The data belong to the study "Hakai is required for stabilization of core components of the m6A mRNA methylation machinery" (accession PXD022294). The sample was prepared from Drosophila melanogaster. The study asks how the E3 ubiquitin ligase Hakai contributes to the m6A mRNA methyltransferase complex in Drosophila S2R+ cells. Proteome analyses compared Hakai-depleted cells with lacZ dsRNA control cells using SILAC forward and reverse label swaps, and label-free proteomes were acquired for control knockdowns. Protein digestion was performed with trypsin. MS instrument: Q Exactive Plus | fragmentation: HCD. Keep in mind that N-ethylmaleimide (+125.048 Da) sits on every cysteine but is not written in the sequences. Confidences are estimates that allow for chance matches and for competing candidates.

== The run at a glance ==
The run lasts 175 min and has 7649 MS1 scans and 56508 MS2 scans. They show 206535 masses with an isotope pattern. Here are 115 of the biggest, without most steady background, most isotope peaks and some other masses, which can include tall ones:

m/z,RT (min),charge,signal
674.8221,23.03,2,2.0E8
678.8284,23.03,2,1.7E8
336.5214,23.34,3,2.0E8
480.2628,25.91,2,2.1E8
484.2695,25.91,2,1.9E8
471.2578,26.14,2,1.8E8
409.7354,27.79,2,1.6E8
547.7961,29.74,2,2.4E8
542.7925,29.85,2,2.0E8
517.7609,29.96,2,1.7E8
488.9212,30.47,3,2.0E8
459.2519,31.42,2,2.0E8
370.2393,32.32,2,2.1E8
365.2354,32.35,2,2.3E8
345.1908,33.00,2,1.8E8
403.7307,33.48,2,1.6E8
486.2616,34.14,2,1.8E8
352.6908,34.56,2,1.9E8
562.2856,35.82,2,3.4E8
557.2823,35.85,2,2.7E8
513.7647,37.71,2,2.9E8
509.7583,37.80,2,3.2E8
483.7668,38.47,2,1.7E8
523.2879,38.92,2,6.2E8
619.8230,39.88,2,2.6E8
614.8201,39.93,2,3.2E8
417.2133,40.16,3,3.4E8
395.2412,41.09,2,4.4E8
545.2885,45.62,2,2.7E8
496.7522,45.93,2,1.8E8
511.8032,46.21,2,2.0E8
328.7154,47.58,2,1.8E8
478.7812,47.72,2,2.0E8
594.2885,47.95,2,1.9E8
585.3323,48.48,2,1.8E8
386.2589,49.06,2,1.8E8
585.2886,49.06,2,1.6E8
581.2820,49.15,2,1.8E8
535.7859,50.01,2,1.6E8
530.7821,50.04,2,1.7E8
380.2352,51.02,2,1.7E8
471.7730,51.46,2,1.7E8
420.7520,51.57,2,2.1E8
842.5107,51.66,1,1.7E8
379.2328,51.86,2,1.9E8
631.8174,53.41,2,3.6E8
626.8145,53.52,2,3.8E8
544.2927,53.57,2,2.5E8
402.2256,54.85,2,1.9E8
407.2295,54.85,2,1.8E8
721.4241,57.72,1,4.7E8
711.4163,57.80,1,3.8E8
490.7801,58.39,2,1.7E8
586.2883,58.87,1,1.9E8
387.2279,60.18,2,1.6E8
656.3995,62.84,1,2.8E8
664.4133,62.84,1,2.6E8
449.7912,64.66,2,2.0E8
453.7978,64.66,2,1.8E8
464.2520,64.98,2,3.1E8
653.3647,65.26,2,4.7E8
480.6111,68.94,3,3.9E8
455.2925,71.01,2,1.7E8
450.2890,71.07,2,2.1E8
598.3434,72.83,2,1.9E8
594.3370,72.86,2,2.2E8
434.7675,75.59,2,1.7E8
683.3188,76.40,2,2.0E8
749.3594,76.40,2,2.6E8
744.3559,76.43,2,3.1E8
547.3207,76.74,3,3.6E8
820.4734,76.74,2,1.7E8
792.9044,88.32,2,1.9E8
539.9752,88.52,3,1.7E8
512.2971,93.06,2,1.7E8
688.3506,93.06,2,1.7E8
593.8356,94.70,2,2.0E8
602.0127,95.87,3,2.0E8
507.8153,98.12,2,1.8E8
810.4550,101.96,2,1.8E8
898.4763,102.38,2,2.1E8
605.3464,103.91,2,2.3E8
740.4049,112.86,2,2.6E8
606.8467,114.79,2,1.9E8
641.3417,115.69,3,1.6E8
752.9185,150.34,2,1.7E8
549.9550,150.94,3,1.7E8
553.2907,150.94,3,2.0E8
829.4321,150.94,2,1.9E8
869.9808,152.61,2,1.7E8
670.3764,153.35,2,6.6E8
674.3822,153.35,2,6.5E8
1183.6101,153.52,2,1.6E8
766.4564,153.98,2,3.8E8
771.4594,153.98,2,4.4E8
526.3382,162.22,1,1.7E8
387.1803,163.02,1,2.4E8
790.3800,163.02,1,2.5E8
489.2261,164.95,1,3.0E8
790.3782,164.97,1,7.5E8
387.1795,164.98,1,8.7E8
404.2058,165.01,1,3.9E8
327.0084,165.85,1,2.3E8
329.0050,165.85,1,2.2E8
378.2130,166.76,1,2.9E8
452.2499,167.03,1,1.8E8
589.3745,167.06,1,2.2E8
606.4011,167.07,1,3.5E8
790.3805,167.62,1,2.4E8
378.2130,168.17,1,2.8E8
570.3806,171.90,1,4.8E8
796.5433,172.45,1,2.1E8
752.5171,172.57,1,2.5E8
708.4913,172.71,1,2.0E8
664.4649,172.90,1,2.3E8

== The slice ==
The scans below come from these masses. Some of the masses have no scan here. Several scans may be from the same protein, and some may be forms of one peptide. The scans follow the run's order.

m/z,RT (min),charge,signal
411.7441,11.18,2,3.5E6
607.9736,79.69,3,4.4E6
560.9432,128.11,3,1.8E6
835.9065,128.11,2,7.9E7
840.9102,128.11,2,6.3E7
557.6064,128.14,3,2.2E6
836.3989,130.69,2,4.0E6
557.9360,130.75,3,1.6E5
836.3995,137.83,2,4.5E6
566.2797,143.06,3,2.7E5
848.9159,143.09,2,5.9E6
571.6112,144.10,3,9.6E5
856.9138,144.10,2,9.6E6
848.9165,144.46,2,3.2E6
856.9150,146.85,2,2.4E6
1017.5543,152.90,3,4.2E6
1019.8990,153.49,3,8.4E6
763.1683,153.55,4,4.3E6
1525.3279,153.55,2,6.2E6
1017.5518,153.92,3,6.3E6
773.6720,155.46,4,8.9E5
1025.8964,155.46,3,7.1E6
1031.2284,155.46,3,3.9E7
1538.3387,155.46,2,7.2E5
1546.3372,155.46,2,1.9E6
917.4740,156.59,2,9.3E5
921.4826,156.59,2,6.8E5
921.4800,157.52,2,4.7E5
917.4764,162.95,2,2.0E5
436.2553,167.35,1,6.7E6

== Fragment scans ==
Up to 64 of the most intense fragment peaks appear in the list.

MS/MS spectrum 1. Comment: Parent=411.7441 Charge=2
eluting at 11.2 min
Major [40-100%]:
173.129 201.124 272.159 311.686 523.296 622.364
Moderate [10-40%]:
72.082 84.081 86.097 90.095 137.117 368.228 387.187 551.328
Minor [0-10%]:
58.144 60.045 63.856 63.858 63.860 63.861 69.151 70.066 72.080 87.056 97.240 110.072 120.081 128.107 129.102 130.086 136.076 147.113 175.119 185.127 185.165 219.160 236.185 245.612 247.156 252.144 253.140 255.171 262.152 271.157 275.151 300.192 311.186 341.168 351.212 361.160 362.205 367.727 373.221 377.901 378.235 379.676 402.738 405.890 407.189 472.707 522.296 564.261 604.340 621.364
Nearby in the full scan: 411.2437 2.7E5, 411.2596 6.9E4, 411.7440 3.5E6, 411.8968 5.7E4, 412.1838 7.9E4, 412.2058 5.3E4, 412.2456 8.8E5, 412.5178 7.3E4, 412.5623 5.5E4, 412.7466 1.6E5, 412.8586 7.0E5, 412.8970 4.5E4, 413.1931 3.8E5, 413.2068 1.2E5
Likeliest peptide: SLVK(+8)DSR(+10), probability 99%
Labelled peaks: 185.127 is y1+, 272.159 is y2+, 387.187 is y3+, 523.296 is y4+, 262.152 is y4++, 622.364 is y5+, 311.686 is y5++, 368.228 is y6++, 201.124 is b2+, 300.192 is b3+, 551.328 is b5+, 60.045 is a1+, 173.129 is a2+, 402.738 is precursor-H2O++, 236.185 is internal VK(+8), 252.144 is internal K(+8)D, 351.212 is internal VK(+8)D, 72.082 is immonium V, 86.097 is immonium L/I

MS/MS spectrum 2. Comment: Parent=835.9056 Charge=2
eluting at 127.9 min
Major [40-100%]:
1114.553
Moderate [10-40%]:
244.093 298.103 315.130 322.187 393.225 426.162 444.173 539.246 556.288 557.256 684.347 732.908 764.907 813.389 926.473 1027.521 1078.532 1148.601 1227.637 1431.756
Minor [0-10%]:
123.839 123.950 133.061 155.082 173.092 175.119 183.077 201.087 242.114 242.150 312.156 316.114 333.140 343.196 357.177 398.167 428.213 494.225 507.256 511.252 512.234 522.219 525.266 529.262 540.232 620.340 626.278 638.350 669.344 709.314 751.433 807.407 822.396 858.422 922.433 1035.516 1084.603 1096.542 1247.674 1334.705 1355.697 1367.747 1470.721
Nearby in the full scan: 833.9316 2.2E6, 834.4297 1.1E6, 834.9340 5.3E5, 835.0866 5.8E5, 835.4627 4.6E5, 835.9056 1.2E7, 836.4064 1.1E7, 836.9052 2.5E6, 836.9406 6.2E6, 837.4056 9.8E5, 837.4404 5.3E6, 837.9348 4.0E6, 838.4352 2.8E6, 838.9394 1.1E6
Likeliest peptide: EADQLSTLEQYAFR, probability 99%
Labelled peaks: 175.119 is y1+, 322.187 is y2+, 393.225 is y3+, 556.288 is y4+, 684.347 is y5+, 813.389 is y6+, 926.473 is y7+, 1027.521 is y8+, 1114.553 is y9+, 1227.637 is y10+, 1355.697 is y11+, 1470.721 is y12+, 201.087 is b2+, 316.114 is b3+, 444.173 is b4+, 557.256 is b5+, 858.422 is b8+, 1096.542 is y9-H2O+, 669.344 is y11-H2O++, 183.077 is b2-H2O+, 298.103 is b3-H2O+, 426.162 is b4-H2O+, 539.246 is b5-H2O+, 540.232 is b5-NH3+, 626.278 is b6-H2O+, 173.092 is a2+, 529.262 is a5+, 242.150 is internal QL, 244.093 is internal DQ, 315.130 is internal ADQ, 357.177 is internal DQL, 428.213 is internal ADQL

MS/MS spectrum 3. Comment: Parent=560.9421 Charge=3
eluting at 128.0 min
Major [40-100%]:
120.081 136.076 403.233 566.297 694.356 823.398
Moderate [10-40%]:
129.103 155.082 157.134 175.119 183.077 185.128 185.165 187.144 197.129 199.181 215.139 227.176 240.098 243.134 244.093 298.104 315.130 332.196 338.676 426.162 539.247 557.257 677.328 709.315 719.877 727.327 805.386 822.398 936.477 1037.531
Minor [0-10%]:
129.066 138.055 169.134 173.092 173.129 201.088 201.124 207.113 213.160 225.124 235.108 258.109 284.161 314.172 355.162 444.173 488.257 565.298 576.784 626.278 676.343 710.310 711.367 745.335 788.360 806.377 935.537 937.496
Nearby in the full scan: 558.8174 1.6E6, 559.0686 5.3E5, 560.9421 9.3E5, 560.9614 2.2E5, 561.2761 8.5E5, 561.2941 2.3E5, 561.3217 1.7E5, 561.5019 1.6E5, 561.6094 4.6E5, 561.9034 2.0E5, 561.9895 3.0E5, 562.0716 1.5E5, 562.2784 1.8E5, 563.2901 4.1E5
Relative to scan 2, the neutral mass is about 10.01 Da heavier. Shared peaks include scan 2's b2+, b4+ and b5+. Shifted by that mass: scan 2's y1+ to 185.128, y2+ to 332.196, y3+ to 403.233, y4+ to 566.297, y5+ to 694.356.
Likeliest peptide: EADQLSTLEQYAFR(+10), probability 99%
Labelled peaks: 185.128 is y1+, 332.196 is y2+, 403.233 is y3+, 566.297 is y4+, 694.356 is y5+, 823.398 is y6+, 936.477 is y7+, 1037.531 is y8+, 201.088 is b2+, 444.173 is b4+, 557.257 is b5+, 745.335 is b7+, 677.328 is y5-NH3+, 805.386 is y6-H2O+, 806.377 is y6-NH3+, 183.077 is b2-H2O+, 298.104 is b3-H2O+, 426.162 is b4-H2O+, 539.247 is b5-H2O+, 626.278 is b6-H2O+, 727.327 is b7-H2O+, 173.092 is a2+, 173.129 is internal LS-CO, 187.144 is internal TL-CO, 197.129 is internal TL-H2O, 201.124 is internal LS, 207.113 is internal YA-CO, 215.139 is internal TL, 225.124 is internal LE-H2O, 235.108 is internal YA, 240.098 is internal EQ-H2O, 243.134 is internal LE, 244.093 is internal DQ, 258.109 is internal EQ, 315.130 is internal ADQ, 120.081 is immonium F, 136.076 is immonium Y

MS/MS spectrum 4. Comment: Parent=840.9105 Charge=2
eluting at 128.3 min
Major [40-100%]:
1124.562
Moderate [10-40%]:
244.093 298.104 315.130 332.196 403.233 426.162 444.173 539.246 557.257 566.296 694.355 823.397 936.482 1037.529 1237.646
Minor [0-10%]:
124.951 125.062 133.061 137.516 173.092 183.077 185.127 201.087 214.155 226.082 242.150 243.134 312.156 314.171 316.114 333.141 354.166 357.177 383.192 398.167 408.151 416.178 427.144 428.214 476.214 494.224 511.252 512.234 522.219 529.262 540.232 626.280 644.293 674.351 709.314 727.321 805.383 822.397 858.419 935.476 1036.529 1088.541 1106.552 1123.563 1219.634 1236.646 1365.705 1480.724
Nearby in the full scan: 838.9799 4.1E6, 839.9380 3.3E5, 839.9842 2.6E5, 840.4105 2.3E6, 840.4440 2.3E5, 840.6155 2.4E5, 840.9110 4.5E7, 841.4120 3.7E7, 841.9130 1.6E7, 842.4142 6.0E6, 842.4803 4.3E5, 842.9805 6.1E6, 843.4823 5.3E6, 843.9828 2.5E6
Same neutral mass as scan 3, at another charge and at about the same time. Shared peaks include scan 3's y1+, y2+, y3+, y4+, y5+, y6+, y7+ and y8+.
Likeliest peptide: EADQLSTLEQYAFR(+10), probability 99%
Labelled peaks: 185.127 is y1+, 332.196 is y2+, 403.233 is y3+, 566.296 is y4+, 694.355 is y5+, 823.397 is y6+, 936.482 is y7+, 1037.529 is y8+, 1124.562 is y9+, 1237.646 is y10+, 1365.705 is y11+, 1480.724 is y12+, 201.087 is b2+, 316.114 is b3+, 444.173 is b4+, 557.257 is b5+, 644.293 is b6+, 858.419 is b8+, 805.383 is y6-H2O+, 1106.552 is y9-H2O+, 1219.634 is y10-H2O+, 674.351 is y11-H2O++, 183.077 is b2-H2O+, 298.104 is b3-H2O+, 426.162 is b4-H2O+, 427.144 is b4-NH3+, 539.246 is b5-H2O+, 540.232 is b5-NH3+, 626.280 is b6-H2O+, 727.321 is b7-H2O+, 173.092 is a2+, 416.178 is a4+, 529.262 is a5+, 214.155 is internal QL-CO, 242.150 is internal QL, 243.134 is internal LE, 244.093 is internal DQ, 315.130 is internal ADQ, 357.177 is internal DQL, 428.214 is internal ADQL

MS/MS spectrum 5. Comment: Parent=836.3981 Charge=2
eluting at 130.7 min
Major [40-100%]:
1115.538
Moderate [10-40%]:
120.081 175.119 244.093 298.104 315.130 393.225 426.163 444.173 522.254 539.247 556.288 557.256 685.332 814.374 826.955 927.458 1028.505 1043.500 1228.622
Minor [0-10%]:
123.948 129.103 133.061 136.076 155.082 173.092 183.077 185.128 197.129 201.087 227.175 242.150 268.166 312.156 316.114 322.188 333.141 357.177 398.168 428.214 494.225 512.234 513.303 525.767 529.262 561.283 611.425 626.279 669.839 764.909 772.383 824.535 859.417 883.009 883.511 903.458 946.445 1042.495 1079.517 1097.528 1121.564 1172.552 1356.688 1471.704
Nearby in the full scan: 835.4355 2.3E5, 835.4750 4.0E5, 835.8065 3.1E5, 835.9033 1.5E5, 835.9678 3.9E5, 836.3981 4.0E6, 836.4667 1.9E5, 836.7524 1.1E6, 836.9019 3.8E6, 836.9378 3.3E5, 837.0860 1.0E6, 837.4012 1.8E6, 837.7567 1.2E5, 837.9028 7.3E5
Compared with scan 2, the neutral mass is about 0.98 Da heavier. Shared peaks include that scan's b2+, b3+, b4+, b5+, y1+, y2+, y3+ and y4+. Moved by the same mass: that scan's y5+ to 685.332, y6+ to 814.374, y7+ to 927.458, y8+ to 1028.505, y9+ to 1115.538.
Likeliest peptide: EADQLSTLEQ(deam)YAFR, probability 99%
Labelled peaks: 175.119 is y1+, 322.188 is y2+, 393.225 is y3+, 556.288 is y4+, 685.332 is y5+, 814.374 is y6+, 927.458 is y7+, 1028.505 is y8+, 1115.538 is y9+, 1228.622 is y10+, 1356.688 is y11+, 1471.704 is y12+, 201.087 is b2+, 316.114 is b3+, 444.173 is b4+, 557.256 is b5+, 1097.528 is y9-H2O+, 669.839 is y11-H2O++, 183.077 is b2-H2O+, 298.104 is b3-H2O+, 426.163 is b4-H2O+, 539.247 is b5-H2O+, 626.279 is b6-H2O+, 173.092 is a2+, 529.262 is a5+, 242.150 is internal QL, 244.093 is internal DQ, 315.130 is internal ADQ, 357.177 is internal DQL, 428.214 is internal ADQL, 120.081 is immonium F, 136.076 is immonium Y

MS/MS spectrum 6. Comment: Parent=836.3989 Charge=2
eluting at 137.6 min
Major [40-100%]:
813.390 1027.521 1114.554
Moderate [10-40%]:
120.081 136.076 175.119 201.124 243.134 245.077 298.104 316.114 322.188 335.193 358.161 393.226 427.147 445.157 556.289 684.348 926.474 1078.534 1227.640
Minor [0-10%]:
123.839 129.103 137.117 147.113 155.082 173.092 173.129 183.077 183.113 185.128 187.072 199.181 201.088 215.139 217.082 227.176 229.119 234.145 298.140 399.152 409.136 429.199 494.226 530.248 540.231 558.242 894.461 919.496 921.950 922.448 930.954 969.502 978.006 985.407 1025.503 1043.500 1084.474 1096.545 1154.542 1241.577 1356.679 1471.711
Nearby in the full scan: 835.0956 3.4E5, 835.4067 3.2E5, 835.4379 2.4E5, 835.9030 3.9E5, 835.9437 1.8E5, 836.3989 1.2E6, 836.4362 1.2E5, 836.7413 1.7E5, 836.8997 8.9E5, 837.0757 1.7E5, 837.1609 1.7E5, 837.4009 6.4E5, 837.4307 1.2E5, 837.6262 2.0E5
Same precursor as scan 5, but 7 min later. A modification may sit on another residue here, which would move the fragments between the two sites. Shared peaks include scan 5's b2+, b3+, y1+, y2+, y3+, y4+, y11+ and y12+.
Likeliest peptide: EADQ(deam)LSTLEQYAFR, probability 99%
Labelled peaks: 175.119 is y1+, 322.188 is y2+, 393.226 is y3+, 556.289 is y4+, 684.348 is y5+, 813.390 is y6+, 926.474 is y7+, 1027.521 is y8+, 1114.554 is y9+, 1227.640 is y10+, 1356.679 is y11+, 1471.711 is y12+, 201.088 is b2+, 316.114 is b3+, 445.157 is b4+, 558.242 is b5+, 1096.545 is y9-H2O+, 183.077 is b2-H2O+, 298.104 is b3-H2O+, 427.147 is b4-H2O+, 540.231 is b5-H2O+, 173.092 is a2+, 530.248 is a5+, 173.129 is internal LS-CO, 183.113 is internal LS-H2O, 187.072 is internal AD, 201.124 is internal LS, 215.139 is internal TL, 217.082 is internal DQ(deam)-CO, 243.134 is internal Q(deam)L, 245.077 is internal DQ(deam), 358.161 is internal DQ(deam)L, 429.199 is internal ADQ(deam)L, 120.081 is immonium F, 136.076 is immonium Y

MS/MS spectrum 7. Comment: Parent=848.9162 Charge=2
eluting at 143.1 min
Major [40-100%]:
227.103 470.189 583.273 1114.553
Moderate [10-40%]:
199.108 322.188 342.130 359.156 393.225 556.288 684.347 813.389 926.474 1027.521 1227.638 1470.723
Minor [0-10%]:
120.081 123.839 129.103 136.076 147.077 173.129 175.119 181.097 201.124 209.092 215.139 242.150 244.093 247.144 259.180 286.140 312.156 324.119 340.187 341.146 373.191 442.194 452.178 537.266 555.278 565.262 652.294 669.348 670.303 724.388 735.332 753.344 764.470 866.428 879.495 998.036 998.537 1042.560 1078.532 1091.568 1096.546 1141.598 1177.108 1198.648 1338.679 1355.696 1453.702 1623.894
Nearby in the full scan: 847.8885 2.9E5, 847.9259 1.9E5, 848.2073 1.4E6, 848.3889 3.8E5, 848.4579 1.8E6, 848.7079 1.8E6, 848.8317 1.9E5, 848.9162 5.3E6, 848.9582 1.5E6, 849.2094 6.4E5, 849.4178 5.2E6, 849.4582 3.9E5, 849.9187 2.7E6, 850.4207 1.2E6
Relative to scan 2, the neutral mass is about 26.02 Da heavier. Recurring here: that scan's y5+, y6+, y7+, y8+, y9+, y10+, y11+ and y12+. Shifted by that mass: that scan's b2+ to 227.103, b3+ to 342.130, b4+ to 470.189, b5+ to 583.273.
Likeliest peptide: (+26)-EADQLSTLEQYAFR, probability 90%
Labelled peaks: 175.119 is y1+, 322.188 is y2+, 393.225 is y3+, 556.288 is y4+, 684.347 is y5+, 813.389 is y6+, 926.474 is y7+, 1027.521 is y8+, 1114.553 is y9+, 1227.638 is y10+, 1355.696 is y11+, 1470.723 is y12+, 227.103 is b2+, 342.130 is b3+, 470.189 is b4+, 583.273 is b5+, 670.303 is b6+, 1096.546 is y9-H2O+, 1338.679 is y11-NH3+, 669.348 is y11-H2O++, 1453.702 is y12-NH3+, 209.092 is b2-H2O+, 324.119 is b3-H2O+, 452.178 is b4-H2O+, 565.262 is b5-H2O+, 652.294 is b6-H2O+, 753.344 is b7-H2O+, 866.428 is b8-H2O+, 199.108 is a2+, 442.194 is a4+, 555.278 is a5+, 173.129 is internal LS-CO, 201.124 is internal LS, 215.139 is internal TL, 242.150 is internal QL, 244.093 is internal DQ, 120.081 is immonium F, 136.076 is immonium Y

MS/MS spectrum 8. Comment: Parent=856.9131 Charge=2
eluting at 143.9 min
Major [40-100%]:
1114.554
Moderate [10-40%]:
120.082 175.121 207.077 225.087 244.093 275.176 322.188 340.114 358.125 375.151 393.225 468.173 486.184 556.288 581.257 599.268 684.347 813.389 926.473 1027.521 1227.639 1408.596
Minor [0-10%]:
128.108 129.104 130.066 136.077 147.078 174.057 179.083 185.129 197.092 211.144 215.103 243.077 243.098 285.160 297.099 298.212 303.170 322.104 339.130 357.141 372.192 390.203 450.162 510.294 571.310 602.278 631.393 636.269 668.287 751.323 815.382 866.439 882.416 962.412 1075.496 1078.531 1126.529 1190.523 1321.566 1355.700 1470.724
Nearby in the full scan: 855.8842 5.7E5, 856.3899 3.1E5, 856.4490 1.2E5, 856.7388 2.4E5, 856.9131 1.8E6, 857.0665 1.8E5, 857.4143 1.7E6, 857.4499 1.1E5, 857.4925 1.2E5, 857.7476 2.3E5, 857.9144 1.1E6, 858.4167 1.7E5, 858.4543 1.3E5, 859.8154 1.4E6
Against scan 2, the neutral mass is about 42.01 Da heavier. Shared peaks include scan 2's y5+, y6+, y7+, y8+, y9+, y10+, y11+ and y12+. Shifted by that mass: that scan's b2+ to 243.098, b3+ to 358.125, b4+ to 486.184, b5+ to 599.268.
Likeliest peptide: (ac)-EADQLSTLEQYAFR, probability 75%; or anything else, probability 25%
Labelled peaks: 175.121 is y1+, 322.188 is y2+, 393.225 is y3+, 556.288 is y4+, 684.347 is y5+, 813.389 is y6+, 926.473 is y7+, 1027.521 is y8+, 1114.554 is y9+, 1227.639 is y10+, 1355.700 is y11+, 1470.724 is y12+, 243.098 is b2+, 358.125 is b3+, 486.184 is b4+, 599.268 is b5+, 225.087 is b2-H2O+, 340.114 is b3-H2O+, 468.173 is b4-H2O+, 581.257 is b5-H2O+, 668.287 is b6-H2O+, 882.416 is b8-H2O+, 215.103 is a2+, 244.093 is internal DQ, 120.082 is immonium F, 136.077 is immonium Y

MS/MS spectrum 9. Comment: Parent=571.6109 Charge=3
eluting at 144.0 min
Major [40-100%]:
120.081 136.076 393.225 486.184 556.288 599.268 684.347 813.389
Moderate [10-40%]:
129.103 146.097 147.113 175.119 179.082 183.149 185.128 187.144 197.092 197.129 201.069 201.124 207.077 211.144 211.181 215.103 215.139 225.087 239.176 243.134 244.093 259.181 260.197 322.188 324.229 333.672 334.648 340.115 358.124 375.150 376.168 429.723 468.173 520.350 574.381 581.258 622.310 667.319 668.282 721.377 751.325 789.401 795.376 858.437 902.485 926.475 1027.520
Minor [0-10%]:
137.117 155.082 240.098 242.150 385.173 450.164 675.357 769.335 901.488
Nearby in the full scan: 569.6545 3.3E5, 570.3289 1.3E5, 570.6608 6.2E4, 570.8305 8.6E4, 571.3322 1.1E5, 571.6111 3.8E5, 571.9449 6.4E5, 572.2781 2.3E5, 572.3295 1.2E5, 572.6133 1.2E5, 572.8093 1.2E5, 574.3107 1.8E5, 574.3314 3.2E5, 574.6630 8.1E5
Compared with scan 2, this peptide measures about 42.01 Da heavier. The peaks in common include scan 2's y1+, y2+, y3+, y4+, y5+, y6+, y7+ and y8+. Shifted by that mass: scan 2's b3+ to 358.124, b4+ to 486.184, b5+ to 599.268.
Likeliest peptide: (ac)-EADQLSTLEQYAFR, probability 80%; or anything else, probability 20%
Labelled peaks: 175.119 is y1+, 322.188 is y2+, 393.225 is y3+, 556.288 is y4+, 684.347 is y5+, 813.389 is y6+, 926.475 is y7+, 1027.520 is y8+, 358.124 is b3+, 486.184 is b4+, 599.268 is b5+, 667.319 is y5-NH3+, 795.376 is y6-H2O+, 225.087 is b2-H2O+, 340.115 is b3-H2O+, 468.173 is b4-H2O+, 581.258 is b5-H2O+, 769.335 is b7-H2O+, 215.103 is a2+, 187.144 is internal TL-CO, 197.129 is internal TL-H2O, 201.124 is internal LS, 215.139 is internal TL, 242.150 is internal QL, 243.134 is internal LE, 244.093 is internal DQ, 120.081 is immonium F, 136.076 is immonium Y

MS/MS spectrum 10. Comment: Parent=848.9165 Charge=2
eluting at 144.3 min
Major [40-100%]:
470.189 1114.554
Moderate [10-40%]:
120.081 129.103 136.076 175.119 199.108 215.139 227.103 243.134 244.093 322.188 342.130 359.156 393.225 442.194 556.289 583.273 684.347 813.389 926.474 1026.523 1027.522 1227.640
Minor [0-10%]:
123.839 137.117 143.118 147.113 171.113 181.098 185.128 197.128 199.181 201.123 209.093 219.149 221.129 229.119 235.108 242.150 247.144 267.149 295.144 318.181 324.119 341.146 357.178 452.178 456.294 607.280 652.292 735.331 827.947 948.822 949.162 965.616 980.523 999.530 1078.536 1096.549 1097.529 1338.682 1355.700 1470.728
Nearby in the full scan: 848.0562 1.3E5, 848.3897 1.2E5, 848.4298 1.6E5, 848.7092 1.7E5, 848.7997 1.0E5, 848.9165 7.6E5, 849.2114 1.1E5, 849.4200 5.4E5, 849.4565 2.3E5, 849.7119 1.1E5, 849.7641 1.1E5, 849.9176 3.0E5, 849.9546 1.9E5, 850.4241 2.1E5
The same precursor as scan 7. Recurring here: scan 7's y5+, y6+, y7+, y8+, y9+, y10+, y11+ and y12+.
Likeliest peptide: (+26)-EADQLSTLEQYAFR, probability 85%; or anything else, probability 15%
Labelled peaks: 175.119 is y1+, 322.188 is y2+, 393.225 is y3+, 556.289 is y4+, 684.347 is y5+, 813.389 is y6+, 926.474 is y7+, 1027.522 is y8+, 1114.554 is y9+, 1227.640 is y10+, 1355.700 is y11+, 1470.728 is y12+, 227.103 is b2+, 342.130 is b3+, 470.189 is b4+, 583.273 is b5+, 1096.549 is y9-H2O+, 1097.529 is y9-NH3+, 1338.682 is y11-NH3+, 209.093 is b2-H2O+, 324.119 is b3-H2O+, 452.178 is b4-H2O+, 652.292 is b6-H2O+, 199.108 is a2+, 442.194 is a4+, 197.128 is internal TL-H2O, 201.123 is internal LS, 215.139 is internal TL, 235.108 is internal YA, 242.150 is internal QL, 243.134 is internal LE, 244.093 is internal DQ, 357.178 is internal DQL, 120.081 is immonium F, 136.076 is immonium Y

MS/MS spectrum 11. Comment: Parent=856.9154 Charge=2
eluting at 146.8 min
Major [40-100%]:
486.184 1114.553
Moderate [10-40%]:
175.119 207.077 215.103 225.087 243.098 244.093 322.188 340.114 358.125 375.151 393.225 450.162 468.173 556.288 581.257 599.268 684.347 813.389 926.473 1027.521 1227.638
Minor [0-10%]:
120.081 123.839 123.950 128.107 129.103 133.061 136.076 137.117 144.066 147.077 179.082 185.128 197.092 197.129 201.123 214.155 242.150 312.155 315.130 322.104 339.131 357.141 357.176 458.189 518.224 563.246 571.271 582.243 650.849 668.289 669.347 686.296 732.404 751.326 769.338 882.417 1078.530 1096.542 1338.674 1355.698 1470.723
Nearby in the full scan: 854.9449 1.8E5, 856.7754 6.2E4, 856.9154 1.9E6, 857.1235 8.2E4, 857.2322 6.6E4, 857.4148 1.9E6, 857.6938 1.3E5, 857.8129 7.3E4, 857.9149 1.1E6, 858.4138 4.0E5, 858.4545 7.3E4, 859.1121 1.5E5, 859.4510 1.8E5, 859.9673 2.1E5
Compared with scan 2, the neutral mass is about 42.02 Da heavier. Recurring here: scan 2's y5+, y6+, y7+, y8+, y9+, y10+, y11+ and y12+. Moved by the same mass: that scan's b3+ to 358.125, b4+ to 486.184, b5+ to 599.268.
Likeliest peptide: (ac)-EADQLSTLEQYAFR, probability 65%; or anything else, probability 35%
Labelled peaks: 175.119 is y1+, 322.188 is y2+, 393.225 is y3+, 556.288 is y4+, 684.347 is y5+, 813.389 is y6+, 926.473 is y7+, 1027.521 is y8+, 1114.553 is y9+, 1227.638 is y10+, 1355.698 is y11+, 1470.723 is y12+, 243.098 is b2+, 358.125 is b3+, 486.184 is b4+, 599.268 is b5+, 686.296 is b6+, 1096.542 is y9-H2O+, 1338.674 is y11-NH3+, 669.347 is y11-H2O++, 225.087 is b2-H2O+, 340.114 is b3-H2O+, 468.173 is b4-H2O+, 581.257 is b5-H2O+, 582.243 is b5-NH3+, 668.289 is b6-H2O+, 769.338 is b7-H2O+, 882.417 is b8-H2O+, 144.066 is a1+, 215.103 is a2+, 458.189 is a4+, 571.271 is a5+, 201.123 is internal LS, 214.155 is internal QL-CO, 242.150 is internal QL, 244.093 is internal DQ, 315.130 is internal ADQ, 357.176 is internal DQL, 120.081 is immonium F, 136.076 is immonium Y

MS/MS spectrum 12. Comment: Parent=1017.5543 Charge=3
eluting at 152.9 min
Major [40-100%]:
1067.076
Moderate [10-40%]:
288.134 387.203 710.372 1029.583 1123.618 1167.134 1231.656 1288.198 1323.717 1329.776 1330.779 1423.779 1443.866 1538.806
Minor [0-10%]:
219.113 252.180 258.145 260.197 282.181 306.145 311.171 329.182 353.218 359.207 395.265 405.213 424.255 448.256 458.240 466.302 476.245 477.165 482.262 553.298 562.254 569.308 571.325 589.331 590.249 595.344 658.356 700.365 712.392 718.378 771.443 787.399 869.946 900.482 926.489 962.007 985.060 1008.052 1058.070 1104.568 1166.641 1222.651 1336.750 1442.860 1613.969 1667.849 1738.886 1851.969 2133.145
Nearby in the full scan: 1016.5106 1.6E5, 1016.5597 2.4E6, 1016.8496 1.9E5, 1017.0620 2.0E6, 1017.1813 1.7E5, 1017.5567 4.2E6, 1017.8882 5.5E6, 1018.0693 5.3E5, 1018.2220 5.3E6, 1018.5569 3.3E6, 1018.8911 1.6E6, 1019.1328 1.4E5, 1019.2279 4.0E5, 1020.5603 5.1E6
Likeliest peptide: AFSVALESIPLALAEN(deam)SGLHPIETLSELK, probability 99%
Labelled peaks: 260.197 is y2+, 1029.583 is y9+, 1166.641 is y10+, 1336.750 is y12+, 1423.779 is y13+, 712.392 is y13++, 1538.806 is y14+, 1667.849 is y15+, 1738.886 is y16+, 869.946 is y16++, 1851.969 is y17+, 926.489 is y17++, 962.007 is y18++, 2133.145 is y20+, 1067.076 is y20++, 1123.618 is y21++, 1167.134 is y22++, 1323.717 is y25++, 219.113 is b2+, 306.145 is b3+, 405.213 is b4+, 589.331 is b6+, 718.378 is b7+, 1288.198 is b25++, 1058.070 is y20-H2O++, 288.134 is b3-H2O+, 387.203 is b4-H2O+, 458.240 is b5-H2O+, 571.325 is b6-H2O+, 700.365 is b7-H2O+, 787.399 is b8-H2O+, 900.482 is b9-H2O+, 258.145 is internal SVA, 282.181 is internal PLA, 395.265 is internal IPLA, 466.302 is internal PLALA, 595.344 is internal PLALAE

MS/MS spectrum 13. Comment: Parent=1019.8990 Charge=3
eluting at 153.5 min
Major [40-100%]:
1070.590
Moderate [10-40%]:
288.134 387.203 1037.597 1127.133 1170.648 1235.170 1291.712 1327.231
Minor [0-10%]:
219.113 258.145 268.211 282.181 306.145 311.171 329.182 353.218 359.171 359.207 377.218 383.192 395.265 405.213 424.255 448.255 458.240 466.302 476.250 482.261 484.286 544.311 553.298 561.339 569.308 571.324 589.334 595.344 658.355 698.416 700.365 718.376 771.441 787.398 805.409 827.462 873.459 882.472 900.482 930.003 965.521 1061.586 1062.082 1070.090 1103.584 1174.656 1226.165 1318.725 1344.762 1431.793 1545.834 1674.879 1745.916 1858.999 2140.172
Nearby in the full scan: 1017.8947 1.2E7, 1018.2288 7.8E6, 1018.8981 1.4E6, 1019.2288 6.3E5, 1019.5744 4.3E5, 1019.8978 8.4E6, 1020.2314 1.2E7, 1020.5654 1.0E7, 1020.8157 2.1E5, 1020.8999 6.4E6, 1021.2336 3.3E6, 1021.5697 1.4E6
Relative to scan 12, the neutral mass is about 7.03 Da heavier. The peaks in common include that scan's b2+, b3+, b4+, b6+ and b7+. Shifted by that mass, divided by the ion's charge: that scan's y14+ to 1545.834, y15+ to 1674.879, y16+ to 1745.916, y16++ to 873.459, y17+ to 1858.999.
Likeliest peptide: AFSVALESIPLALAENSGLHPIETLSELK(+8), probability 99%
Labelled peaks: 268.211 is y2+, 484.286 is y4+, 698.416 is y6+, 827.462 is y7+, 1037.597 is y9+, 1174.656 is y10+, 1344.762 is y12+, 1431.793 is y13+, 1545.834 is y14+, 1674.879 is y15+, 1745.916 is y16+, 873.459 is y16++, 1858.999 is y17+, 930.003 is y17++, 965.521 is y18++, 2140.172 is y20+, 1070.590 is y20++, 1127.133 is y21++, 1170.648 is y22++, 1235.170 is y23++, 1291.712 is y24++, 1327.231 is y25++, 219.113 is b2+, 306.145 is b3+, 405.213 is b4+, 476.250 is b5+, 589.334 is b6+, 718.376 is b7+, 805.409 is b8+, 1061.586 is y20-H2O++, 1062.082 is y20-NH3++, 1226.165 is y23-H2O++, 1318.725 is y25-NH3++, 288.134 is b3-H2O+, 387.203 is b4-H2O+, 458.240 is b5-H2O+, 571.324 is b6-H2O+, 700.365 is b7-H2O+, 787.398 is b8-H2O+, 900.482 is b9-H2O+, 377.218 is a4+, 448.255 is a5+, 561.339 is a6+, 258.145 is internal SVA, 282.181 is internal PLA, 395.265 is internal IPLA, 466.302 is internal PLALA, 595.344 is internal PLALAE

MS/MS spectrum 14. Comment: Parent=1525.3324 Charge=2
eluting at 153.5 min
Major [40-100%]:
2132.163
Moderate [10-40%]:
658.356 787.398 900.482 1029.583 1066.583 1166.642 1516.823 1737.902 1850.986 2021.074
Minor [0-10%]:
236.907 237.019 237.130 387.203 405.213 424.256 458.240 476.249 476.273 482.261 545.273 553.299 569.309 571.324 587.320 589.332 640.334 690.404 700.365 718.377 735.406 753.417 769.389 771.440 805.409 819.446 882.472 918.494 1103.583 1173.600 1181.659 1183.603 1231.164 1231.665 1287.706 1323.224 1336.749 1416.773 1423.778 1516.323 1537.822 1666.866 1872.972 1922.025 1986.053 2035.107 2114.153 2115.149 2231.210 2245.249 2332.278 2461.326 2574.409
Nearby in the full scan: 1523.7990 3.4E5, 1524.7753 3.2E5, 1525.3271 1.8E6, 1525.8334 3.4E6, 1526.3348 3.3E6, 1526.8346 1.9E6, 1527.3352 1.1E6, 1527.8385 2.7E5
Compared with scan 12, the neutral mass is about 0.99 Da lighter. Recurring here: scan 12's b4+, b6+, b7+, y9+, y10+, y12+ and y13+. Shifted by that mass, divided by the ion's charge: scan 12's b25++ to 1287.706, y14+ to 1537.822, y15+ to 1666.866, y16+ to 1737.902, y17+ to 1850.986.
Likeliest peptide: AFSVALESIPLALAENSGLHPIETLSELK, probability 99%
Labelled peaks: 476.273 is y4+, 690.404 is y6+, 819.446 is y7+, 1029.583 is y9+, 1166.642 is y10+, 1336.749 is y12+, 1423.778 is y13+, 1537.822 is y14+, 1666.866 is y15+, 1737.902 is y16+, 1850.986 is y17+, 1922.025 is y18+, 2035.107 is y19+, 2132.163 is y20+, 1066.583 is y20++, 2245.249 is y21+, 2332.278 is y22+, 1323.224 is y25++, 405.213 is b4+, 476.249 is b5+, 589.332 is b6+, 718.377 is b7+, 805.409 is b8+, 918.494 is b9+, 2021.074 is b20+, 2231.210 is b22+, 1231.164 is b24++, 1287.706 is b25++, 2114.153 is y20-H2O+, 2115.149 is y20-NH3+, 387.203 is b4-H2O+, 458.240 is b5-H2O+, 571.324 is b6-H2O+, 700.365 is b7-H2O+, 787.398 is b8-H2O+, 900.482 is b9-H2O+, 1181.659 is b12-H2O+, 1516.323 is precursor-H2O++, 1516.823 is precursor-NH3++, 1231.665 is b24++ 13C

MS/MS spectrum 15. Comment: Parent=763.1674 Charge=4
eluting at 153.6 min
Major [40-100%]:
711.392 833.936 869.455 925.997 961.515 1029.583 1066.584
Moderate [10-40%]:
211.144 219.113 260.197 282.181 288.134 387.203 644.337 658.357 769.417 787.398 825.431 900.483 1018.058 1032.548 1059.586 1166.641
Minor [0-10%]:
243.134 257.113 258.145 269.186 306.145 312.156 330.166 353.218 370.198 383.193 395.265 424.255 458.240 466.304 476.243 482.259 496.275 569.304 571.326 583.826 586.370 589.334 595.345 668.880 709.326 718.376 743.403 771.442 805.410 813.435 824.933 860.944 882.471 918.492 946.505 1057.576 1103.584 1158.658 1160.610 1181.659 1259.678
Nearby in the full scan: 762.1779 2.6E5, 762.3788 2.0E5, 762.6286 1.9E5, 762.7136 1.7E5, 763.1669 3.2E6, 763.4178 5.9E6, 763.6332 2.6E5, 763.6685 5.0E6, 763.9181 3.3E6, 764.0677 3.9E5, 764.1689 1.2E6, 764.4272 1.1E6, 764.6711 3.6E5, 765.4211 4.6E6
Same neutral mass as scan 14, at another charge and at about the same time. Shared peaks include scan 14's b6+, b7+, b8+, b9+, y9+, y10+ and y20++.
Likeliest peptide: AFSVALESIPLALAENSGLHPIETLSELK, probability 99%
Labelled peaks: 260.197 is y2+, 1029.583 is y9+, 1166.641 is y10+, 583.826 is y10++, 668.880 is y12++, 769.417 is y14++, 833.936 is y15++, 869.455 is y16++, 925.997 is y17++, 961.515 is y18++, 1018.058 is y19++, 1066.584 is y20++, 711.392 is y20+++, 219.113 is b2+, 306.145 is b3+, 589.334 is b6+, 718.376 is b7+, 805.410 is b8+, 918.492 is b9+, 824.933 is y15-H2O++, 825.431 is y15-NH3++, 860.944 is y16-NH3++, 1057.576 is y20-H2O++, 288.134 is b3-H2O+, 387.203 is b4-H2O+, 458.240 is b5-H2O+, 571.326 is b6-H2O+, 787.398 is b8-H2O+, 900.483 is b9-H2O+, 1181.659 is b12-H2O+, 211.144 is internal IP, 243.134 is internal LE, 258.145 is internal SVA, 282.181 is internal PLA, 312.156 is internal LES-H2O, 330.166 is internal LES, 395.265 is internal IPLA, 466.304 is internal PLALA, 595.345 is internal PLALAE

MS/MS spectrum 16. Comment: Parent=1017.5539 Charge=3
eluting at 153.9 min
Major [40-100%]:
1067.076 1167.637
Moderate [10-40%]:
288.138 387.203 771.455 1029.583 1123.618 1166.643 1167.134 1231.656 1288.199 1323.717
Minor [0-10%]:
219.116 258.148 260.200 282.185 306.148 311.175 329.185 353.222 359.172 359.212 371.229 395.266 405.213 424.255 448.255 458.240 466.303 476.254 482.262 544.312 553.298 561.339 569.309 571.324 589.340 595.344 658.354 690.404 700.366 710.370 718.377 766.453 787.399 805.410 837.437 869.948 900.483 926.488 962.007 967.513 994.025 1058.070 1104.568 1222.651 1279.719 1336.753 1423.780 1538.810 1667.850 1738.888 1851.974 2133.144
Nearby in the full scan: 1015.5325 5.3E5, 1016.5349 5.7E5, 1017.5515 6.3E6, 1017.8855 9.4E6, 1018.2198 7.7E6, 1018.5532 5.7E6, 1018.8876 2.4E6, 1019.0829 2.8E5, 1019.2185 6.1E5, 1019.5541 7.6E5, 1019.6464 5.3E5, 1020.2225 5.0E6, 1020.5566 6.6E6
Same precursor as scan 12. Shared peaks include scan 12's y17+, y17++, y18++, y20+, y20++, y21++, y22++ and y25++.
Likeliest peptide: AFSVALESIPLALAEN(deam)SGLHPIETLSELK, probability 99%
Labelled peaks: 260.200 is y2+, 690.404 is y6+, 1029.583 is y9+, 1166.643 is y10+, 1279.719 is y11+, 1336.753 is y12+, 1423.780 is y13+, 1538.810 is y14+, 1667.850 is y15+, 1738.888 is y16+, 869.948 is y16++, 1851.974 is y17+, 926.488 is y17++, 962.007 is y18++, 2133.144 is y20+, 1067.076 is y20++, 1123.618 is y21++, 1167.134 is y22++, 1323.717 is y25++, 219.116 is b2+, 306.148 is b3+, 405.213 is b4+, 476.254 is b5+, 589.340 is b6+, 718.377 is b7+, 805.410 is b8+, 1231.656 is b24++, 1288.199 is b25++, 371.229 is y3-H2O+, 1058.070 is y20-H2O++, 288.138 is b3-H2O+, 387.203 is b4-H2O+, 458.240 is b5-H2O+, 571.324 is b6-H2O+, 700.366 is b7-H2O+, 787.399 is b8-H2O+, 900.483 is b9-H2O+, 1222.651 is b24-H2O++, 448.255 is a5+, 561.339 is a6+, 395.266 is internal IPLA, 466.303 is internal PLALA, 595.344 is internal PLALAE, 1167.637 is y22++ 13C

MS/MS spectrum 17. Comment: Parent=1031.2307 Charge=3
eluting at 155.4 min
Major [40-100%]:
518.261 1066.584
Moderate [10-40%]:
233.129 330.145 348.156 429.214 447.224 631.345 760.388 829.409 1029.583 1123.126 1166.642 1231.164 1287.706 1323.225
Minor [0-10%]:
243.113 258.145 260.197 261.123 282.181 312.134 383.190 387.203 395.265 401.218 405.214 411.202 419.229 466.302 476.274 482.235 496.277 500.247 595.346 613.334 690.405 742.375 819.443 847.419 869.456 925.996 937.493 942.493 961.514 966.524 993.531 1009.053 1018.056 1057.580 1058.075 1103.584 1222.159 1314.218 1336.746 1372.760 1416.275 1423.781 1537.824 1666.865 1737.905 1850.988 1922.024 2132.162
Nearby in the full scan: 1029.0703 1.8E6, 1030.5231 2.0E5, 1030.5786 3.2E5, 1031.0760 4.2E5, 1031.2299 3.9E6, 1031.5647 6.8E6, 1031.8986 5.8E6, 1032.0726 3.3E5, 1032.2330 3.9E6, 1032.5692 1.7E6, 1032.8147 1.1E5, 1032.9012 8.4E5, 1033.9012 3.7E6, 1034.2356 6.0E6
Relative to scan 14, this peptide measures about 42.02 Da heavier. The peaks in common include scan 14's y14+, y15+, y16+, y17+, y18+, y20+, y20++ and y25++. Shifted by that mass: scan 14's b4+ to 447.224, b5+ to 518.261, b6+ to 631.345, b7+ to 760.388, b8+ to 847.419.
Likeliest peptide: (ac)-AFSVALESIPLALAENSGLHPIETLSELK, probability 85%; or anything else, probability 15%
Labelled peaks: 260.197 is y2+, 476.274 is y4+, 690.405 is y6+, 819.443 is y7+, 1029.583 is y9+, 1166.642 is y10+, 1336.746 is y12+, 1423.781 is y13+, 1537.824 is y14+, 1666.865 is y15+, 1737.905 is y16+, 869.456 is y16++, 1850.988 is y17+, 925.996 is y17++, 1922.024 is y18+, 961.514 is y18++, 1018.056 is y19++, 2132.162 is y20+, 1066.584 is y20++, 1123.126 is y21++, 1231.164 is y23++, 1287.706 is y24++, 1323.225 is y25++, 1372.760 is y26++, 1416.275 is y27++, 261.123 is b2+, 348.156 is b3+, 447.224 is b4+, 518.261 is b5+, 631.345 is b6+, 760.388 is b7+, 847.419 is b8+, 401.218 is y7-H2O++, 1009.053 is y19-H2O++, 1057.580 is y20-H2O++, 1058.075 is y20-NH3++, 1222.159 is y23-H2O++, 1314.218 is y25-H2O++, 243.113 is b2-H2O+, 330.145 is b3-H2O+, 429.214 is b4-H2O+, 500.247 is b5-H2O+, 613.334 is b6-H2O+, 742.375 is b7-H2O+, 829.409 is b8-H2O+, 942.493 is b9-H2O+, 233.129 is a2+, 419.229 is a4+, 258.145 is internal SVA, 282.181 is internal PLA, 395.265 is internal IPLA, 405.214 is internal FSVA, 466.302 is internal PLALA, 595.346 is internal PLALAE

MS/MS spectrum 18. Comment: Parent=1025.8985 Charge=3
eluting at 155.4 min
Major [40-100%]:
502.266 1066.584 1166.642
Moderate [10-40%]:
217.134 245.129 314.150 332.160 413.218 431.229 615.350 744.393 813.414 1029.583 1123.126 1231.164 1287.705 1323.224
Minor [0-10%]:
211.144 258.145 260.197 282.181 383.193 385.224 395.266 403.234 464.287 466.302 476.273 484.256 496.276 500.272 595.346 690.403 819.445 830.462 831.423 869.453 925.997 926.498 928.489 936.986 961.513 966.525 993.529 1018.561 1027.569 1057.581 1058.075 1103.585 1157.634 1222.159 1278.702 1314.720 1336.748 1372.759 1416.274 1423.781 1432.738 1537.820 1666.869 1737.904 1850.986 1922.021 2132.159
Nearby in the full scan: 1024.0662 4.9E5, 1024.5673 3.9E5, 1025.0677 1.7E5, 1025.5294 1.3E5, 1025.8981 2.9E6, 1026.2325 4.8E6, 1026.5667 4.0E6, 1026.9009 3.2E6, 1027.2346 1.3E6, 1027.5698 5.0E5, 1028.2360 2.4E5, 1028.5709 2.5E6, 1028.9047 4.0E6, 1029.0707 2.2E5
Against scan 14, the neutral mass is about 26.02 Da heavier. Shared peaks include scan 14's y14+, y15+, y16+, y17+, y18+, y20+, y20++ and y25++. Shifted by that mass: scan 14's b4+ to 431.229, b5+ to 502.266, b6+ to 615.350, b7+ to 744.393, b8+ to 831.423.
Likeliest peptide: (+26)-AFSVALESIPLALAENSGLHPIETLSELK, probability 90%
Labelled peaks: 260.197 is y2+, 476.273 is y4+, 690.403 is y6+, 819.445 is y7+, 1029.583 is y9+, 1166.642 is y10+, 1336.748 is y12+, 1423.781 is y13+, 1537.820 is y14+, 1666.869 is y15+, 1737.904 is y16+, 869.453 is y16++, 1850.986 is y17+, 925.997 is y17++, 1922.021 is y18+, 961.513 is y18++, 2132.159 is y20+, 1066.584 is y20++, 1123.126 is y21++, 1231.164 is y23++, 1287.705 is y24++, 1323.224 is y25++, 1372.759 is y26++, 1416.274 is y27++, 245.129 is b2+, 332.160 is b3+, 431.229 is b4+, 502.266 is b5+, 615.350 is b6+, 744.393 is b7+, 831.423 is b8+, 1057.581 is y20-H2O++, 1058.075 is y20-NH3++, 1157.634 is y22-H2O++, 1222.159 is y23-H2O++, 1278.702 is y24-H2O++, 1314.720 is y25-NH3++, 314.150 is b3-H2O+, 413.218 is b4-H2O+, 484.256 is b5-H2O+, 813.414 is b8-H2O+, 926.498 is b9-H2O+, 217.134 is a2+, 403.234 is a4+, 211.144 is internal IP, 258.145 is internal SVA, 282.181 is internal PLA, 395.266 is internal IPLA, 466.302 is internal PLALA, 595.346 is internal PLALAE

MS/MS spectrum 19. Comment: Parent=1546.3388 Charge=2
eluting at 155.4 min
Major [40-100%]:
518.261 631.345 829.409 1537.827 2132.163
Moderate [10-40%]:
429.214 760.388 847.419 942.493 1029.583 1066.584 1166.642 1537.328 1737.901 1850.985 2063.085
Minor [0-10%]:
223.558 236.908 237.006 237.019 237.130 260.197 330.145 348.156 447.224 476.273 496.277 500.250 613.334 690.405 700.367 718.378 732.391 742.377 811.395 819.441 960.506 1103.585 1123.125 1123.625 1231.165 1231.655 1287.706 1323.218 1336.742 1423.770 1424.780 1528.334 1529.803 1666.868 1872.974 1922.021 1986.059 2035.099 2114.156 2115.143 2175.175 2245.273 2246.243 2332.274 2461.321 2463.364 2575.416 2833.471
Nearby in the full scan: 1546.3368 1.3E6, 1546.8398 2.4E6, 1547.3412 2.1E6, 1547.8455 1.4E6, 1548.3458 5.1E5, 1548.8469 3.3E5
Same neutral mass as scan 17, in a different charge state and at about the same time. The peaks in common include scan 17's y17+, y18+, y20+, y20++, y21++, y23++, y24++ and y25++.
Likeliest peptide: (ac)-AFSVALESIPLALAENSGLHPIETLSELK, probability 90%
Labelled peaks: 260.197 is y2+, 476.273 is y4+, 690.405 is y6+, 819.441 is y7+, 1029.583 is y9+, 1166.642 is y10+, 1336.742 is y12+, 1423.770 is y13+, 1537.827 is y14+, 1666.868 is y15+, 1737.901 is y16+, 1850.985 is y17+, 1922.021 is y18+, 2035.099 is y19+, 2132.163 is y20+, 1066.584 is y20++, 1123.125 is y21++, 2332.274 is y22+, 2461.321 is y23+, 1231.165 is y23++, 1287.706 is y24++, 1323.218 is y25++, 348.156 is b3+, 447.224 is b4+, 518.261 is b5+, 631.345 is b6+, 760.388 is b7+, 847.419 is b8+, 960.506 is b9+, 2063.085 is b20+, 2114.156 is y20-H2O+, 2115.143 is y20-NH3+, 330.145 is b3-H2O+, 429.214 is b4-H2O+, 500.250 is b5-H2O+, 613.334 is b6-H2O+, 742.377 is b7-H2O+, 829.409 is b8-H2O+, 942.493 is b9-H2O+, 732.391 is a7+, 1537.328 is precursor-H2O++, 1123.625 is y21++ 13C, 1424.780 is y13+ 13C

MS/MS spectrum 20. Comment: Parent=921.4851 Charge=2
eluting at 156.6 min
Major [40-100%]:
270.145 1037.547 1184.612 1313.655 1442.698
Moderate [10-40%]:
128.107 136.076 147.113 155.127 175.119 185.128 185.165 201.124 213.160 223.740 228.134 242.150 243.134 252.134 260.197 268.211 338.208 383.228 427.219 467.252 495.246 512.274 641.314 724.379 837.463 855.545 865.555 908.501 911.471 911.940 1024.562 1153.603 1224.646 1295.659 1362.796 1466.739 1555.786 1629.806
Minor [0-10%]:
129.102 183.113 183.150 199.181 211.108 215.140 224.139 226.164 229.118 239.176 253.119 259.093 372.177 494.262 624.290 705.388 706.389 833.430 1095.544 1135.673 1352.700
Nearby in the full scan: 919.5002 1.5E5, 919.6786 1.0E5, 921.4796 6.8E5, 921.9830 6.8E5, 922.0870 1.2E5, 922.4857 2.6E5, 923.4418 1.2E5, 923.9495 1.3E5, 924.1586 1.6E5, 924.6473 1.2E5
Likeliest peptide: IVYGGGAAEISCSLAVAK(+8), probability 99%
Labelled peaks: 155.127 is y1+, 226.164 is y2+, 911.471 is y8+, 1024.562 is y9+, 1153.603 is y10+, 1224.646 is y11+, 1352.700 is y13+, 1466.739 is y15+, 1629.806 is y16+, 213.160 is b2+, 185.165 is a2+, 136.076 is immonium Y

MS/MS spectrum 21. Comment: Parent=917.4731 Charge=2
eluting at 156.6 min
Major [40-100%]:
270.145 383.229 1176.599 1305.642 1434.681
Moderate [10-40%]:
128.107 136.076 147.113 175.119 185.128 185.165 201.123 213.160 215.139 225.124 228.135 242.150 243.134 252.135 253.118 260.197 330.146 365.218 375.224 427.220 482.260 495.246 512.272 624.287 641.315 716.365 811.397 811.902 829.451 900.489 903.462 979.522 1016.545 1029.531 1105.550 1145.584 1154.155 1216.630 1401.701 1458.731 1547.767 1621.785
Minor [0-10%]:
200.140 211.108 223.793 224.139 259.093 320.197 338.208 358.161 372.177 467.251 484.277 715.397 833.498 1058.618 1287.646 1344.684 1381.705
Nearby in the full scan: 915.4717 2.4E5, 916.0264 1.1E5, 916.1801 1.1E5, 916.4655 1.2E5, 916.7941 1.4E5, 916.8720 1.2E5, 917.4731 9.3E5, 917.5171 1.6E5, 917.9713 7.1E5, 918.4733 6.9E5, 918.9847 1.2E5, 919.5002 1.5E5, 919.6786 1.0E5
Against scan 20, this peptide measures about 8.02 Da lighter. The peaks in common include that scan's b2+. Moved by the same mass: that scan's y8+ to 903.462, y9+ to 1016.545, y10+ to 1145.584, y11+ to 1216.630, y13+ to 1344.684.
Likeliest peptide: IVYGGGAAEISCSLAVAK, probability 99%
Labelled peaks: 147.113 is y1+, 903.462 is y8+, 1016.545 is y9+, 1145.584 is y10+, 1216.630 is y11+, 1287.646 is y12+, 1344.684 is y13+, 1401.701 is y14+, 1458.731 is y15+, 1621.785 is y16+, 811.397 is y16++, 213.160 is b2+, 200.140 is y2-H2O+, 201.123 is y2-NH3+, 185.165 is a2+, 242.150 is internal AVA, 136.076 is immonium Y, 811.902 is y16++ 13C

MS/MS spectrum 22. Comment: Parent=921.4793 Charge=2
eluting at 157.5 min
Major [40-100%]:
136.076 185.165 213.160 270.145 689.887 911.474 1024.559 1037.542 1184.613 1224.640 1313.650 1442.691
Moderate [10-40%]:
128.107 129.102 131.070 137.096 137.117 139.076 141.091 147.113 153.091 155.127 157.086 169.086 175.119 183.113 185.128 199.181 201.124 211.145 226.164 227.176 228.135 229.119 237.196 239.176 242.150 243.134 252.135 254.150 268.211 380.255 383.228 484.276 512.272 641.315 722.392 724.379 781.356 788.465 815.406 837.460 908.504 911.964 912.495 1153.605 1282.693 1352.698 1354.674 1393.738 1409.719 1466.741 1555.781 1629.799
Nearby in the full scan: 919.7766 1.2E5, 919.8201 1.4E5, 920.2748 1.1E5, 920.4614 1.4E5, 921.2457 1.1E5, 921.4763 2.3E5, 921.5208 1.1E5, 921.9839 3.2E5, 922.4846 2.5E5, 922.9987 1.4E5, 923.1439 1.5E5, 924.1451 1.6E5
The same precursor as scan 20. The peaks in common include scan 20's y2+, y8+, y9+, y10+, y11+, y13+, y15+ and y16+.
Likeliest peptide: IVYGGGAAEISCSLAVAK(+8), probability 90%
Labelled peaks: 155.127 is y1+, 226.164 is y2+, 911.474 is y8+, 1024.559 is y9+, 1153.605 is y10+, 1224.640 is y11+, 1352.698 is y13+, 1409.719 is y14+, 1466.741 is y15+, 1629.799 is y16+, 815.406 is y16++, 213.160 is b2+, 137.117 is y1-H2O+, 185.165 is a2+, 242.150 is internal AVA, 136.076 is immonium Y

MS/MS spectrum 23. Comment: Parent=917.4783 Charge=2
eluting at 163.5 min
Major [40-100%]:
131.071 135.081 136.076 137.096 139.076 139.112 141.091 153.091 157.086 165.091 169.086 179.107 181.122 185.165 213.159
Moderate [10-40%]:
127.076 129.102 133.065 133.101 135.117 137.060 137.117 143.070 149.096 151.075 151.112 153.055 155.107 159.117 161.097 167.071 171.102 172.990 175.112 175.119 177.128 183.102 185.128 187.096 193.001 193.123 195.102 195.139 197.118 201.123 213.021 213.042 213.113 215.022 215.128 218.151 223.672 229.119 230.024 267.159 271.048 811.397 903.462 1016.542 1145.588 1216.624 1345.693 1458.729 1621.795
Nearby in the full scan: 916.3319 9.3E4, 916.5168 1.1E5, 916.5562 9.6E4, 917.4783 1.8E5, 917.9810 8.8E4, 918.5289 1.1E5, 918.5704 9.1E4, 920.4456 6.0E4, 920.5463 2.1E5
The same precursor as scan 21, but 7 min later. Shared peaks include scan 21's b2+, y8+, y9+, y10+, y11+, y15+, y16+ and y16++.
Likeliest peptide: IVYGGGAAEISCSLAVAK, probability 90%
Labelled peaks: 218.151 is y2+, 903.462 is y8+, 1016.542 is y9+, 1145.588 is y10+, 1216.624 is y11+, 1458.729 is y15+, 1621.795 is y16+, 811.397 is y16++, 213.159 is b2+, 129.102 is y1-H2O+, 201.123 is y2-NH3+, 185.165 is a2+, 136.076 is immonium Y

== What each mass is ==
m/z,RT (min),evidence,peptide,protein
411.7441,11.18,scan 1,SLVK(+8)DSR(+10),CCT5
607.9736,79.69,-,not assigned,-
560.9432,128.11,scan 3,EADQLSTLEQYAFR(+10),CCT5
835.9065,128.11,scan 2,EADQLSTLEQYAFR,CCT5
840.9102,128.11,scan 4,EADQLSTLEQYAFR(+10),CCT5
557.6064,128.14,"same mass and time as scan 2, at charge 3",EADQLSTLEQYAFR,CCT5
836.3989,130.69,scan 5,EADQLSTLEQ(deam)YAFR,CCT5
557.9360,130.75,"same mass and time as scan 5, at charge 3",EADQLSTLEQ(deam)YAFR,CCT5
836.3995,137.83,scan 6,EADQ(deam)LSTLEQYAFR,CCT5
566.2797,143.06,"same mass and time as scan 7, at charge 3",(+26)-EADQLSTLEQYAFR,CCT5
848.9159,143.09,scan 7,(+26)-EADQLSTLEQYAFR,CCT5
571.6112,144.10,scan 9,(ac)-EADQLSTLEQYAFR (uncertain),"CCT5, if the peptide is right"
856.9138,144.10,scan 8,(ac)-EADQLSTLEQYAFR (uncertain),"CCT5, if the peptide is right"
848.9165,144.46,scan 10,(+26)-EADQLSTLEQYAFR,CCT5
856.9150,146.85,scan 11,(ac)-EADQLSTLEQYAFR (uncertain),"CCT5, if the peptide is right"
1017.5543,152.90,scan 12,AFSVALESIPLALAEN(deam)SGLHPIETLSELK,CCT5
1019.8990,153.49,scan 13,AFSVALESIPLALAENSGLHPIETLSELK(+8),CCT5
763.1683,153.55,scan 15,AFSVALESIPLALAENSGLHPIETLSELK,CCT5
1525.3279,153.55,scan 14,AFSVALESIPLALAENSGLHPIETLSELK,CCT5
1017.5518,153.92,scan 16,AFSVALESIPLALAEN(deam)SGLHPIETLSELK,CCT5
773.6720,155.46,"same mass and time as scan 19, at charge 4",(ac)-AFSVALESIPLALAENSGLHPIETLSELK,CCT5
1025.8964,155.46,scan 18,(+26)-AFSVALESIPLALAENSGLHPIETLSELK,CCT5
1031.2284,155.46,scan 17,(ac)-AFSVALESIPLALAENSGLHPIETLSELK,CCT5
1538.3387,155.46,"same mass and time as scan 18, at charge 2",(+26)-AFSVALESIPLALAENSGLHPIETLSELK,CCT5
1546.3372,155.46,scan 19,(ac)-AFSVALESIPLALAENSGLHPIETLSELK,CCT5
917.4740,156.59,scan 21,IVYGGGAAEISCSLAVAK,CCT5
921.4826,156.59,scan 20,IVYGGGAAEISCSLAVAK(+8),CCT5
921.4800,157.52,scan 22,IVYGGGAAEISCSLAVAK(+8),CCT5
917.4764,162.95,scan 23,IVYGGGAAEISCSLAVAK,CCT5
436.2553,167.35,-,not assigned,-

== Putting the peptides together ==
- Scans 1, 2, 3, 4, 5, 6, 7, 10, 12, 13, 14, 15, 16, 17, 18, 19, 20, 21, 22 and 23: 4 peptides of T-complex protein 1 subunit epsilon (CCT5, Q7KKI0). These scans cover residues 412-479 of its 542 residues. Scans 8, 9 and 11 may belong here too.